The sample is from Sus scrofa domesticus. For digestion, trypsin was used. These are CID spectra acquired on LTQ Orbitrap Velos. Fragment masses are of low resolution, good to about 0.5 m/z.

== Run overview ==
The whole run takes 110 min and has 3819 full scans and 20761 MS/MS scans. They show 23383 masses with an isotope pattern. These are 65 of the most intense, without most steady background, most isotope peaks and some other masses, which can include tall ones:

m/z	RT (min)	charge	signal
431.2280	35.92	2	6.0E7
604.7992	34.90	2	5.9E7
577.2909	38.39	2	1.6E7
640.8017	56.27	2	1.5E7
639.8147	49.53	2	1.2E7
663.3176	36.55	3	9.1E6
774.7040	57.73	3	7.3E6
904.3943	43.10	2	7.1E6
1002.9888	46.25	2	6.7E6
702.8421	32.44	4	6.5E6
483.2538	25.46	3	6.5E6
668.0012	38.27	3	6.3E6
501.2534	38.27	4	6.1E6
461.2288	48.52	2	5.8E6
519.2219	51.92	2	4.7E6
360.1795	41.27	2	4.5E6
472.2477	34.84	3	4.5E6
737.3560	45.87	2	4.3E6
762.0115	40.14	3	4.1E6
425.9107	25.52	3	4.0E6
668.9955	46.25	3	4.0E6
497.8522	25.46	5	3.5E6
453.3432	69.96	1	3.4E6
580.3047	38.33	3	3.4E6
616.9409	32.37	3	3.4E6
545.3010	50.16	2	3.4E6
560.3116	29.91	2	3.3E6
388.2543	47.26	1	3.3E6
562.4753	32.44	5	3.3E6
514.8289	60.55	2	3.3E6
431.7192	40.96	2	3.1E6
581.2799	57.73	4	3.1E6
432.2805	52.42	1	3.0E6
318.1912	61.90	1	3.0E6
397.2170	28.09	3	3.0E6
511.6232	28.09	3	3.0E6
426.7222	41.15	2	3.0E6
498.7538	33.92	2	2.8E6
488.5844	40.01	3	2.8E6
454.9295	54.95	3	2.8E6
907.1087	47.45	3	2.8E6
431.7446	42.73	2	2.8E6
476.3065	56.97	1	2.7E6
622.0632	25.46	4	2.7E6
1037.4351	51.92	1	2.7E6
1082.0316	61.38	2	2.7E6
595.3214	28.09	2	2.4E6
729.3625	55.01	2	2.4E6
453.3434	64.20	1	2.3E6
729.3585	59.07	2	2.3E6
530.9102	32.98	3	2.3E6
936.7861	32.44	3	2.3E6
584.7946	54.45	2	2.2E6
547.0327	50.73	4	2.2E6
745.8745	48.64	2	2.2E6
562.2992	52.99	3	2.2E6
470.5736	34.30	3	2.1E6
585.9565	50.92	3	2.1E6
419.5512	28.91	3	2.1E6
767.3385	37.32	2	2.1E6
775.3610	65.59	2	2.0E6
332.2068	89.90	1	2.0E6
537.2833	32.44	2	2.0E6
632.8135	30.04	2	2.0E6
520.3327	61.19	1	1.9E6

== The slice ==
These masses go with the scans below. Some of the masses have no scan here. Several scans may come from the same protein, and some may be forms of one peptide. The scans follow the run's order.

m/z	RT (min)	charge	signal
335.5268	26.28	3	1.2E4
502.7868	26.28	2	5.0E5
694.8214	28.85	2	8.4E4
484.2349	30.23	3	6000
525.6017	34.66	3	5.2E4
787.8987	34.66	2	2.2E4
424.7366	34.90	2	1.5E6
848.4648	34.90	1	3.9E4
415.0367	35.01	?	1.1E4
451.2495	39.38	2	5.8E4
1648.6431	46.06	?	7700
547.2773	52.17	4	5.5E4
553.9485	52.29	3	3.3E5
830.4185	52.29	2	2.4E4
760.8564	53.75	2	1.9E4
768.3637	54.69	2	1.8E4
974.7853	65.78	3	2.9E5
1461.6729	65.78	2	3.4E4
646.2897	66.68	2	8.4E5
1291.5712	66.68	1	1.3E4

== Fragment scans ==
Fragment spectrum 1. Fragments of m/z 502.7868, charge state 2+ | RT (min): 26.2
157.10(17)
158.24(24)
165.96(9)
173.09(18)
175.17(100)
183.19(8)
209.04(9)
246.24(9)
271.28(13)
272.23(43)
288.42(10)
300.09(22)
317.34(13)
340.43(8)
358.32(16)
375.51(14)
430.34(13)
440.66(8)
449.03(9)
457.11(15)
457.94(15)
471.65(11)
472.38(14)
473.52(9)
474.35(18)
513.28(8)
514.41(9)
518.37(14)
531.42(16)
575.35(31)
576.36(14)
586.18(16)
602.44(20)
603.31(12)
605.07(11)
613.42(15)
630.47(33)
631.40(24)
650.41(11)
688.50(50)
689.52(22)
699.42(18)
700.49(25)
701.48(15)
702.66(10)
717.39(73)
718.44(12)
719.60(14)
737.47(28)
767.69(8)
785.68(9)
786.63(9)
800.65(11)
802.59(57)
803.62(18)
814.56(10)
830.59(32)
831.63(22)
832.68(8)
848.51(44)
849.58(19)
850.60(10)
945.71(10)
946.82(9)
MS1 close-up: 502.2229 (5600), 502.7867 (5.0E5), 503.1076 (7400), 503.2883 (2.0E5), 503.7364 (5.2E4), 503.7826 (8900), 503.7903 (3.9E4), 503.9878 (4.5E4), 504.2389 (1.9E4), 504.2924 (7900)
Possible sequences:
* RC[Carbamidomethyl]LTVSIR (very strong, 99%)
Peaks accounted for: 175.17 (y1), 717.39 (b6), 688.50 (y6), 848.51 (y7), 630.47 (b5), 830.59 (b7), 575.35 (y5), 300.09 (b2-NH3), 689.52 (y6 isotope), 849.58 (y7 isotope), 474.35 (y4), 699.42 (b6-H2O), 531.42 (b4), 576.36 (y5 isotope), 430.34 (b3), 718.44 (b6 isotope), 288.42 (y5++ or y2), 513.28 (b4-H2O)

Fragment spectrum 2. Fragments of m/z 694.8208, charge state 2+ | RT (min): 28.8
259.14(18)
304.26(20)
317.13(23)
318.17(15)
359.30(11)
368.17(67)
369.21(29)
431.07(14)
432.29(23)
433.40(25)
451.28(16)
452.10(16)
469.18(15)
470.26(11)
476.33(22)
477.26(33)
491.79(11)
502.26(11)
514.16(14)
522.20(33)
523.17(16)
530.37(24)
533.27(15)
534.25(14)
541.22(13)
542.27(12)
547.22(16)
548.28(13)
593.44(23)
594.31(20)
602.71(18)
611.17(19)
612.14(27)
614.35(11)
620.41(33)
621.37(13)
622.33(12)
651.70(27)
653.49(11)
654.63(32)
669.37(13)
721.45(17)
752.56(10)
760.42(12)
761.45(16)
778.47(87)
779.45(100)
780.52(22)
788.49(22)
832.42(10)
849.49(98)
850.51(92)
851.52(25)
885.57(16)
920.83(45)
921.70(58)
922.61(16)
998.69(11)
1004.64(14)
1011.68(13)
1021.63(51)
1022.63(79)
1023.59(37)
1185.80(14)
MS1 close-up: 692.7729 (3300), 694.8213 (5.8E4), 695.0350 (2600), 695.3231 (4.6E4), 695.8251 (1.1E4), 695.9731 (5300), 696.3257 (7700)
Possible sequences:
* M[Oxidation]GYTAAGTSTN[Deamidated]GIK (strong, 95%)
Peaks accounted for: 849.49 (y9), 778.47 (y8), 368.17 (b3), 1021.63 (y11), 620.41 (y6), 522.20 (b5-H2O), 432.29 (y4), 317.13 (y3), 611.17 (b6), 721.45 (y7), 761.45 (y8-NH3), 451.28 (b4-H2O), 469.18 (b4), 533.27 (y5), 760.42 (y8-H2O), 832.42 (y9-NH3)

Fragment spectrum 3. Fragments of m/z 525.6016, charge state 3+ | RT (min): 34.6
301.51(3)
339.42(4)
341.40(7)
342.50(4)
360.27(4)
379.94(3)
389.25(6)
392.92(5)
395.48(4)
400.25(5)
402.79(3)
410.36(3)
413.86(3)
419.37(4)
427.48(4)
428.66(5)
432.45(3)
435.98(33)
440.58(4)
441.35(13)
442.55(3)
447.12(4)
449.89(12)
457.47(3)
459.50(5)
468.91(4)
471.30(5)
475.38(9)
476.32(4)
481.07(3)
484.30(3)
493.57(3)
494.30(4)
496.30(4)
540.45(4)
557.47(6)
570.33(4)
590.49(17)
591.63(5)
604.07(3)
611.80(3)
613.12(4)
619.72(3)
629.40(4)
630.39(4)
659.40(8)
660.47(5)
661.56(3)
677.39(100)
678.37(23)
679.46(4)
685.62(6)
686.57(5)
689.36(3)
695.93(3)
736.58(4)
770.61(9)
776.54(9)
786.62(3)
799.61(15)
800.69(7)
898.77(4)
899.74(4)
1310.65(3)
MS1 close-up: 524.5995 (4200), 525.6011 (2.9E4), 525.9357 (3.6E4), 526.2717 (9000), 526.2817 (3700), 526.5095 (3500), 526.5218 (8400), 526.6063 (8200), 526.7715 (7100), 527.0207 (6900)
Possible sequences:
* KLVTDQNVSDNWR (very strong, 99%)
Peaks accounted for: 677.39 (y5), 678.37 (y5 isotope), 590.49 (y4), 799.61 (b7), 449.89 (b8++), 776.54 (y6), 475.38 (y3), 659.40 (y5-H2O), 800.69 (b7 isotope), 341.40 (b3), 557.47 (b5), 685.62 (b6), 591.63 (y4 isotope), 898.77 (b8), 540.45 (b5-NH3), 493.57 (b9++)

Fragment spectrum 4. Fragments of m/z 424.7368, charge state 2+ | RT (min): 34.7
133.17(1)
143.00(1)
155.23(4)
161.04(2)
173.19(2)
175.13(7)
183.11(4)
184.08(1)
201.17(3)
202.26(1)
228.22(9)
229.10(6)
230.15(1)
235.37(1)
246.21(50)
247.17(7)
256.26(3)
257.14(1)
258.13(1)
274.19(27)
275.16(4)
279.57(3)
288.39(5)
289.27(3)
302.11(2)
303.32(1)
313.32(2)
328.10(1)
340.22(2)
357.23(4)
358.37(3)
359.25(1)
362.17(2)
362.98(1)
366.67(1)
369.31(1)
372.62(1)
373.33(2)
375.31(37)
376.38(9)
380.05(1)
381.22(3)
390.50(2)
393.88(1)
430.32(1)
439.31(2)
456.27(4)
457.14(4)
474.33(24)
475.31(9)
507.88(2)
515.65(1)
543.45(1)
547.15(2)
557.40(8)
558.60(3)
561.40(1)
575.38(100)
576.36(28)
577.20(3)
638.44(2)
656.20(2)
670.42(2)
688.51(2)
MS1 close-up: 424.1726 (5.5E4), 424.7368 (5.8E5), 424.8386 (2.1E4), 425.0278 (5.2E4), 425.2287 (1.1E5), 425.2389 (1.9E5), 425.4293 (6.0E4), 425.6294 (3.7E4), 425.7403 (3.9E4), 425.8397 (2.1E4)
Relative to scan 1, this peptide measures about 156.10 Da lighter. Recurring here: that scan's y1, y5 and y6. Shifted by that mass: scan 1's b3 to 274.19 (b2 here).
Possible sequences:
* C[Carbamidomethyl]LTVSIR (very strong, 99%)
Peaks accounted for: 575.38 (y5), 246.21 (a2), 375.31 (y3), 576.36 (y5 isotope), 274.19 (b2), 474.33 (y4 or b4), 376.38 (y3 isotope), 557.40 (y5-H2O), 175.13 (y1), 357.23 (b3-H2O), 558.60 (y5-H2O isotope), 256.26 (b2-H2O), 688.51 (y6)

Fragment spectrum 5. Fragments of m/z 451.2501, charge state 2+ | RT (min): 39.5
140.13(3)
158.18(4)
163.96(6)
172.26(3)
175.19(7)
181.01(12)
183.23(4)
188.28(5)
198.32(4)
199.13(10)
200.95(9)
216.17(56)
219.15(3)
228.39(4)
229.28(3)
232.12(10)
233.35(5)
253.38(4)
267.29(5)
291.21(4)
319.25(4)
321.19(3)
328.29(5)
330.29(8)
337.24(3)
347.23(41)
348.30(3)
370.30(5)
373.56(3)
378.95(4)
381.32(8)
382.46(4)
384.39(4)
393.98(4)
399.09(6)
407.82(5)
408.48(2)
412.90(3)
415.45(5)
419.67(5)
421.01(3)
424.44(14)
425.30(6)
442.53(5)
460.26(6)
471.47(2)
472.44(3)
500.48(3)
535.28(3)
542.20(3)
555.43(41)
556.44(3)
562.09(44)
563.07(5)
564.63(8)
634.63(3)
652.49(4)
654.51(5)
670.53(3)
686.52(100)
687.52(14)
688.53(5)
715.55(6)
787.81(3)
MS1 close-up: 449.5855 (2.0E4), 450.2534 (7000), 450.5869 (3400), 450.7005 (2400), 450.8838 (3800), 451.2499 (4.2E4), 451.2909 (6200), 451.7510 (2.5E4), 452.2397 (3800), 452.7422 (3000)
Possible sequences:
* SQMLPLGR (very strong, 99%)
Peaks accounted for: 686.52 (y6), 216.17 (b2), 347.23 (b3), 555.43 (y5), 687.52 (y6 isotope), 232.12 (y2), 199.13 (b2-NH3), 330.29 (b3-NH3), 175.19 (y1), 460.26 (b4), 328.29 (y3-NH3), 652.49 (b6-H2O), 158.18 (y1-NH3), 319.25 (a3), 556.44 (y5 isotope), 670.53 (b6)

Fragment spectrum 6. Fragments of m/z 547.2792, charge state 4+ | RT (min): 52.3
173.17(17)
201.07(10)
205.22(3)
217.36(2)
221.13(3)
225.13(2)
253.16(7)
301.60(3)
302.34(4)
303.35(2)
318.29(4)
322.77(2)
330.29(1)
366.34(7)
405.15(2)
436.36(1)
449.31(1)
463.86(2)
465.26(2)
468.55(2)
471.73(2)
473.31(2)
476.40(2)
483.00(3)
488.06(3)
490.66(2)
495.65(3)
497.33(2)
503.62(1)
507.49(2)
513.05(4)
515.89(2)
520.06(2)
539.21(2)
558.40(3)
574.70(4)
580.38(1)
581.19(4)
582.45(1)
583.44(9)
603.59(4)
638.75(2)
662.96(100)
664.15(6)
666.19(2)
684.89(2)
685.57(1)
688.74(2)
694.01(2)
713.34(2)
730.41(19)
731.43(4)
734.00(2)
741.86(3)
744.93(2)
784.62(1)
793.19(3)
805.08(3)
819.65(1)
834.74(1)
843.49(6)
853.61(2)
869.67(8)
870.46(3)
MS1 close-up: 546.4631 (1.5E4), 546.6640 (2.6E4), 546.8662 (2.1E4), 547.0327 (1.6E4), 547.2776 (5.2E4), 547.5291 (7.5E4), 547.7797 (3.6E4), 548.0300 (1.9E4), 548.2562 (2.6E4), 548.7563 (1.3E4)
Possible sequences: no confident match

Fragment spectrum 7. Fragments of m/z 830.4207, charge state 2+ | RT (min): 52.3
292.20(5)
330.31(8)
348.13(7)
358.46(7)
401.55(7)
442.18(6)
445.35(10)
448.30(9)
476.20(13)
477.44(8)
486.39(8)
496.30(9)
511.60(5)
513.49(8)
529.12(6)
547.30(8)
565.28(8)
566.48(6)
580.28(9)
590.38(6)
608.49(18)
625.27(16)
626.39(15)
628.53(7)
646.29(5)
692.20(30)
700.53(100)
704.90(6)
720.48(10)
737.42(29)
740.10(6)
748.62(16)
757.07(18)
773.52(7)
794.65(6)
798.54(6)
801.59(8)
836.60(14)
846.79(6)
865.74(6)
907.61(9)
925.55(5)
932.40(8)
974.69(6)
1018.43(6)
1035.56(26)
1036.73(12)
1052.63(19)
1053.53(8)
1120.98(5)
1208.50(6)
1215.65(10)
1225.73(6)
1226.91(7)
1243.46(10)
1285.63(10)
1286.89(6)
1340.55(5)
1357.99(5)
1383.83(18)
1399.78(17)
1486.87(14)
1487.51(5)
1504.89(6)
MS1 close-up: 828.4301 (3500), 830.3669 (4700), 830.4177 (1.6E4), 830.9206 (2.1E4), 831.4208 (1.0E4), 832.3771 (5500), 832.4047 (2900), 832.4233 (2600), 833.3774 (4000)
Possible sequences:
* FLPSYQAVEYMRR (very strong, 99%)
Peaks accounted for: 700.53 (y11++), 737.42 (y5-NH3), 1035.56 (b9), 1052.63 (y8), 608.49 (b5 or y9++), 757.07 (y12++), 1399.78 (y11), 625.27 (y4), 1036.73 (b9 isotope), 1215.65 (y9), 445.35 (b4), 1285.63 (y10-NH3), 907.61 (y7-NH3), 330.31 (a3), 1053.53 (y8 isotope), 590.38 (b5-H2O)

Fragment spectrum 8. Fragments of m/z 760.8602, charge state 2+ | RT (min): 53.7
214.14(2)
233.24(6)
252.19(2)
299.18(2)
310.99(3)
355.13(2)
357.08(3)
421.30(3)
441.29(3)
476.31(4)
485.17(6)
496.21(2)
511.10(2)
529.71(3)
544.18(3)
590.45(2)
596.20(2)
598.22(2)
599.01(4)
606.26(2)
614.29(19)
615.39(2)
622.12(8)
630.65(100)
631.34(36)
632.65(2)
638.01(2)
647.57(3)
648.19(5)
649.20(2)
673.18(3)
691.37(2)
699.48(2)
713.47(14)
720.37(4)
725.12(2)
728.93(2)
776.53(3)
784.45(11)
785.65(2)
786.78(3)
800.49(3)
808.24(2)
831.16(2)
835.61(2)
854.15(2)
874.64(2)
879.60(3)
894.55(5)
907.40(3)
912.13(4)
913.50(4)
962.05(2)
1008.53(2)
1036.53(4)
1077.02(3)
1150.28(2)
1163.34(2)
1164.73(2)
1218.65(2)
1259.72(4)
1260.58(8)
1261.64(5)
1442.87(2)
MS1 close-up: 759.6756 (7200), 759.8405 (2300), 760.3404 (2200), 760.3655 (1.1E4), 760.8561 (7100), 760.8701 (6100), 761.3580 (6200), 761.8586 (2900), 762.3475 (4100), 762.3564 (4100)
Against scan 7, this peptide measures about 139.12 Da lighter. Moved by the same mass, divided by the ion's charge: scan 7's y8 to 913.50 (y7 here), y11 to 1260.58 (y10 here), y11++ to 630.65 (y10++ here).
Possible sequences:
* FLPSYQ[Deamidated]AVEYM[Oxidation]R (very strong, 98%)
Peaks accounted for: 630.65 (y10++), 614.29 (y4), 713.47 (y5), 784.45 (y6), 1260.58 (y10), 233.24 (a2), 485.17 (y3), 1261.64 (y10 isotope), 913.50 (y7), 720.37 (b6-NH3), 1036.53 (b9), 907.40 (b8), 596.20 (y4-H2O), 808.24 (b7), 590.45 (b5-H2O), 615.39 (y4 isotope)

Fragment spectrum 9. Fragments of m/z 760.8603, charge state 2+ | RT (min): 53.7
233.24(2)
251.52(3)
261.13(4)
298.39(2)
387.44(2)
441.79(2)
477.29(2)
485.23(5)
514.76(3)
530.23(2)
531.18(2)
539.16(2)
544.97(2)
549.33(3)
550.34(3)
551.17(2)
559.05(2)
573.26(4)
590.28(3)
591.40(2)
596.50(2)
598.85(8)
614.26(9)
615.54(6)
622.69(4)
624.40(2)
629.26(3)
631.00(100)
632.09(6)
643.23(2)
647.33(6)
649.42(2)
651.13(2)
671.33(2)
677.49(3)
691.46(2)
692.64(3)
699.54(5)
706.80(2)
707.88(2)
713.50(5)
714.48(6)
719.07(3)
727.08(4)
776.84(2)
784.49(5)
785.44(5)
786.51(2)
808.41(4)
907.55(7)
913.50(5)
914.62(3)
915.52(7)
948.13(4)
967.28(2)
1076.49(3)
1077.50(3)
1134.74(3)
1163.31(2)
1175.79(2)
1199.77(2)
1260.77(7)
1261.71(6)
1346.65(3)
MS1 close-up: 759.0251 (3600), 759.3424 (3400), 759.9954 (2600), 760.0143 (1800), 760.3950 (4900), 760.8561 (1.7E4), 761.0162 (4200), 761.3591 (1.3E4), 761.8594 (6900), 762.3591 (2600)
Same precursor as scan 8 and at about the same time. Shared peaks include scan 8's b7, b8, y3, y4, y5, y6, y7 and y10++.
Possible sequences:
* FLPSYQ[Deamidated]AVEYM[Oxidation]R (very strong, 98%)
Peaks accounted for: 631.00 (y10++), 614.26 (y4), 907.55 (b8), 713.50 (y5), 784.49 (y6), 913.50 (y7), 485.23 (y3), 808.41 (b7), 261.13 (b2), 1076.49 (y8), 914.62 (y7 isotope), 590.28 (b5-H2O), 1077.50 (y8 isotope), 1346.65 (b11), 233.24 (a2)

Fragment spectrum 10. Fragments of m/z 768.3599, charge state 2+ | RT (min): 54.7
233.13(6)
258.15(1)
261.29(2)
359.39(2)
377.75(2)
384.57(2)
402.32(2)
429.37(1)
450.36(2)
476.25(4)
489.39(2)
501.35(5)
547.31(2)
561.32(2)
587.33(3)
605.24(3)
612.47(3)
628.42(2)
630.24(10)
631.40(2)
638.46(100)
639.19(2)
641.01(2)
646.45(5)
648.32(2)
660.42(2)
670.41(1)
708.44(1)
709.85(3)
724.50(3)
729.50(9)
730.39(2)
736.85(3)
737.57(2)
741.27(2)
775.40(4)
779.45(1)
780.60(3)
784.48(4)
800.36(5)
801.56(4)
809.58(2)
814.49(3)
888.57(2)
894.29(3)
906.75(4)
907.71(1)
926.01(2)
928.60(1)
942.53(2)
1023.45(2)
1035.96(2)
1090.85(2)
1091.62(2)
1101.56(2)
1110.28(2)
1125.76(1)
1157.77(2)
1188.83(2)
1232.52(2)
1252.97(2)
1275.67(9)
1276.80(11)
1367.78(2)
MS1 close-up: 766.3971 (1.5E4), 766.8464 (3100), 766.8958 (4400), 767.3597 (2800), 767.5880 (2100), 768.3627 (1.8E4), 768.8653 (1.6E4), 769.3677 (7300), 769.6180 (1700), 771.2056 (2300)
Relative to scan 7, the neutral mass is about 124.12 Da lighter. Shifted by that mass, divided by the ion's charge: scan 7's y4 to 501.35 (y3 here), y11 to 1275.67 (y10 here), y11++ to 638.46 (y10++ here).
Possible sequences:
* FLPSYQAVEYM[Dioxidation]R (strong, 85%)
Peaks accounted for: 638.46 (y10++), 630.24 (y4), 729.50 (y5), 1275.67 (y10), 233.13 (a2), 501.35 (y3), 800.36 (y6), 906.75 (b8), 612.47 (y4-H2O), 730.39 (y5 isotope), 631.40 (y4 isotope), 907.71 (b8 isotope)

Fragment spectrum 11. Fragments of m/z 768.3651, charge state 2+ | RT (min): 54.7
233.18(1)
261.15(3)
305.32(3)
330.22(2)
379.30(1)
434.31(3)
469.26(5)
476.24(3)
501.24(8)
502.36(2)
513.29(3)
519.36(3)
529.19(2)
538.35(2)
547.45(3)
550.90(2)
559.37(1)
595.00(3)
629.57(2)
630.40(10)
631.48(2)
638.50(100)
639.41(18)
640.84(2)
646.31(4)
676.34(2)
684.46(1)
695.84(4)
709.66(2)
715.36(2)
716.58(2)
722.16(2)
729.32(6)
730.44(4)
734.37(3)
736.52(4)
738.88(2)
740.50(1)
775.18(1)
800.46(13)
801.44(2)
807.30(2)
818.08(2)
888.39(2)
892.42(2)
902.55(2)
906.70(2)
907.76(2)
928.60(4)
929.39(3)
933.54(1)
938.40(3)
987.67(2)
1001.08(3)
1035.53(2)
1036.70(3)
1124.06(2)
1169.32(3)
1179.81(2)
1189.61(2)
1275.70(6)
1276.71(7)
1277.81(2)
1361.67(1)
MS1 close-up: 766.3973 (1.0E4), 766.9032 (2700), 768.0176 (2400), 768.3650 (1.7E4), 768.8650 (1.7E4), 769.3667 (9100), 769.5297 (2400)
Same precursor as scan 10 and at about the same time. Shared peaks include that scan's y3, y4, y5, y6, y10 and y10++.
Possible sequences:
* FLPSYQAVEYM[Dioxidation]R (strong, 85%)
Peaks accounted for: 638.50 (y10++), 800.46 (y6), 630.40 (y4), 501.24 (y3), 1275.70 (y10), 729.32 (y5), 736.52 (b6), 928.60 (y7), 261.15 (b2), 1035.53 (b9), 801.44 (y6 isotope), 631.48 (y4 isotope), 502.36 (y3 isotope), 1361.67 (b11)

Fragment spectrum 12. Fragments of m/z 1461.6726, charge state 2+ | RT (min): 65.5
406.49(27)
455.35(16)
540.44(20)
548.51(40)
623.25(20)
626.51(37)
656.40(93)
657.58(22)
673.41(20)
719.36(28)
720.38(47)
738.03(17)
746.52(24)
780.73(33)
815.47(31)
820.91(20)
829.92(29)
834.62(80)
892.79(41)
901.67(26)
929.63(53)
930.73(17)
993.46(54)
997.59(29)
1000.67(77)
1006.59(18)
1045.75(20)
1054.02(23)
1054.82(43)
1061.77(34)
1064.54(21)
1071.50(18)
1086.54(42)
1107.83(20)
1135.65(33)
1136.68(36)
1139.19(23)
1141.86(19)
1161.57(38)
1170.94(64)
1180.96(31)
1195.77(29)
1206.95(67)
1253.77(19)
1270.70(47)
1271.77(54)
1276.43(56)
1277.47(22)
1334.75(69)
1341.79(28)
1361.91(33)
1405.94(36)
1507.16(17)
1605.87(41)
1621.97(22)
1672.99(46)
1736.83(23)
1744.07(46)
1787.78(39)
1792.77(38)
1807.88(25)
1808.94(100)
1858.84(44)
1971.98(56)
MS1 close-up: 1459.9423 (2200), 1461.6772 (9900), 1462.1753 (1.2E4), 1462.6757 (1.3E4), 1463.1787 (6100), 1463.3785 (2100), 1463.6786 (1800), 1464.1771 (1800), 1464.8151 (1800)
Possible sequences:
* IGDSPIPGSGAYADDTAGAAAATGDGDILM[Oxidation]R (very strong, 99%)
Peaks accounted for: 1334.75 (y14), 1170.94 (y25++), 993.46 (y9), 720.38 (y6), 1858.84 (b21), 548.51 (y4), 1787.78 (b20), 1405.94 (y15), 1135.65 (y11), 719.36 (b8-H2O), 1807.88 (y19), 1736.83 (y18), 1621.97 (y17), 1064.54 (y10)

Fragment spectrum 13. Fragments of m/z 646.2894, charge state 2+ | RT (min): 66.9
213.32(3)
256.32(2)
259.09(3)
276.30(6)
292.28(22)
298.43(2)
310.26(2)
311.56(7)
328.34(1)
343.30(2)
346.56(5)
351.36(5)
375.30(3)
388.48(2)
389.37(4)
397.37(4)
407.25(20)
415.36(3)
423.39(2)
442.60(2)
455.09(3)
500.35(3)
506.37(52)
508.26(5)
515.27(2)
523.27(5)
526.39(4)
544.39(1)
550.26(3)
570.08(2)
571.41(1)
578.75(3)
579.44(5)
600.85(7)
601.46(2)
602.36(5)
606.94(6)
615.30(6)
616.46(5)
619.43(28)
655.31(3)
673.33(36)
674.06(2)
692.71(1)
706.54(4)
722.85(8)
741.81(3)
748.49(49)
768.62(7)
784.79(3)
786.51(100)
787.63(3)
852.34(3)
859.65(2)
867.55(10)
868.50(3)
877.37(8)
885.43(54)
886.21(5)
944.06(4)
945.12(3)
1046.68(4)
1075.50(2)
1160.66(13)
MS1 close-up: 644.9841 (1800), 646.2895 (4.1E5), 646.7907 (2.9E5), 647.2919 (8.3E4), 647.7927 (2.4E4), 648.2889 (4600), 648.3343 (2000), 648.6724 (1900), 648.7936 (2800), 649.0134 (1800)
Possible sequences:
* SEPTEEIVDC[Carbamidomethyl]I (very strong, 99%)
Peaks accounted for: 786.51 (b7), 885.43 (b8), 506.37 (y4), 748.49 (y6), 673.33 (b6), 619.43 (y5), 292.28 (y2), 407.25 (y3), 1160.66 (b10), 867.55 (b8-H2O), 877.37 (y7), 397.37 (b4-H2O), 526.39 (b5-H2O), 655.31 (b6-H2O), 787.63 (b7 isotope), 868.50 (b8-H2O isotope), 415.36 (b4), 601.46 (y5-H2O), 544.39 (b5)

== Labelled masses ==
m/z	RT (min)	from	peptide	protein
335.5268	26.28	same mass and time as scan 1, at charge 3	RC[Carbamidomethyl]LTVSIR	UPAR/Ly6 domain-containing protein (A0A8D1YW18)
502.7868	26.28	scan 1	RC[Carbamidomethyl]LTVSIR	UPAR/Ly6 domain-containing protein (A0A8D1YW18)
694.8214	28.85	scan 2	M[Oxidation]GYTAAGTSTN[Deamidated]GIK	N(4)-(Beta-N-acetylglucosaminyl)-L-asparaginase (A0A8D0JBE0)
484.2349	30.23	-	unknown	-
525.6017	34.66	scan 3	KLVTDQNVSDNWR	ACP1
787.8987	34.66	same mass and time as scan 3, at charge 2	KLVTDQNVSDNWR	ACP1
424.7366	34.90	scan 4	C[Carbamidomethyl]LTVSIR	UPAR/Ly6 domain-containing protein (A0A8D1YW18)
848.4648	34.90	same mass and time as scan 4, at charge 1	C[Carbamidomethyl]LTVSIR	UPAR/Ly6 domain-containing protein (A0A8D1YW18)
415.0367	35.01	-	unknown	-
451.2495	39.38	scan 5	SQMLPLGR	SPESP1
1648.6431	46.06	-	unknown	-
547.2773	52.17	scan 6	unknown	-
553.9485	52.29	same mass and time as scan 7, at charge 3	FLPSYQAVEYMRR	N(4)-(Beta-N-acetylglucosaminyl)-L-asparaginase (A0A8D0JBE0)
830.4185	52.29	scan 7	FLPSYQAVEYMRR	N(4)-(Beta-N-acetylglucosaminyl)-L-asparaginase (A0A8D0JBE0)
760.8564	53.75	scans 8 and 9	FLPSYQ[Deamidated]AVEYM[Oxidation]R	N(4)-(Beta-N-acetylglucosaminyl)-L-asparaginase (A0A8D0JBE0)
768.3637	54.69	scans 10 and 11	FLPSYQAVEYM[Dioxidation]R	N(4)-(Beta-N-acetylglucosaminyl)-L-asparaginase (A0A8D0JBE0)
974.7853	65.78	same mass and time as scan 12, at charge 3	IGDSPIPGSGAYADDTAGAAAATGDGDILM[Oxidation]R	N(4)-(Beta-N-acetylglucosaminyl)-L-asparaginase (A0A8D0JBE0)
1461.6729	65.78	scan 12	IGDSPIPGSGAYADDTAGAAAATGDGDILM[Oxidation]R	N(4)-(Beta-N-acetylglucosaminyl)-L-asparaginase (A0A8D0JBE0)
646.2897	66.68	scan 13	SEPTEEIVDC[Carbamidomethyl]I	N(4)-(Beta-N-acetylglucosaminyl)-L-asparaginase (A0A8D0JBE0)
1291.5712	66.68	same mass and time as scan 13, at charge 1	SEPTEEIVDC[Carbamidomethyl]I	N(4)-(Beta-N-acetylglucosaminyl)-L-asparaginase (A0A8D0JBE0)

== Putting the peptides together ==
- Scans 1 and 4: 2 peptides of UPAR/Ly6 domain-containing protein (A0A8D1YW18). These scans cover residues 61-68 of its 165 residues.
- Scans 2, 7, 8, 9, 10, 11, 12 and 13: 5 peptides of N(4)-(Beta-N-acetylglucosaminyl)-L-asparaginase (A0A8D0JBE0). These scans cover residues 212-225, 232-275 and 333-343 of its 343 residues.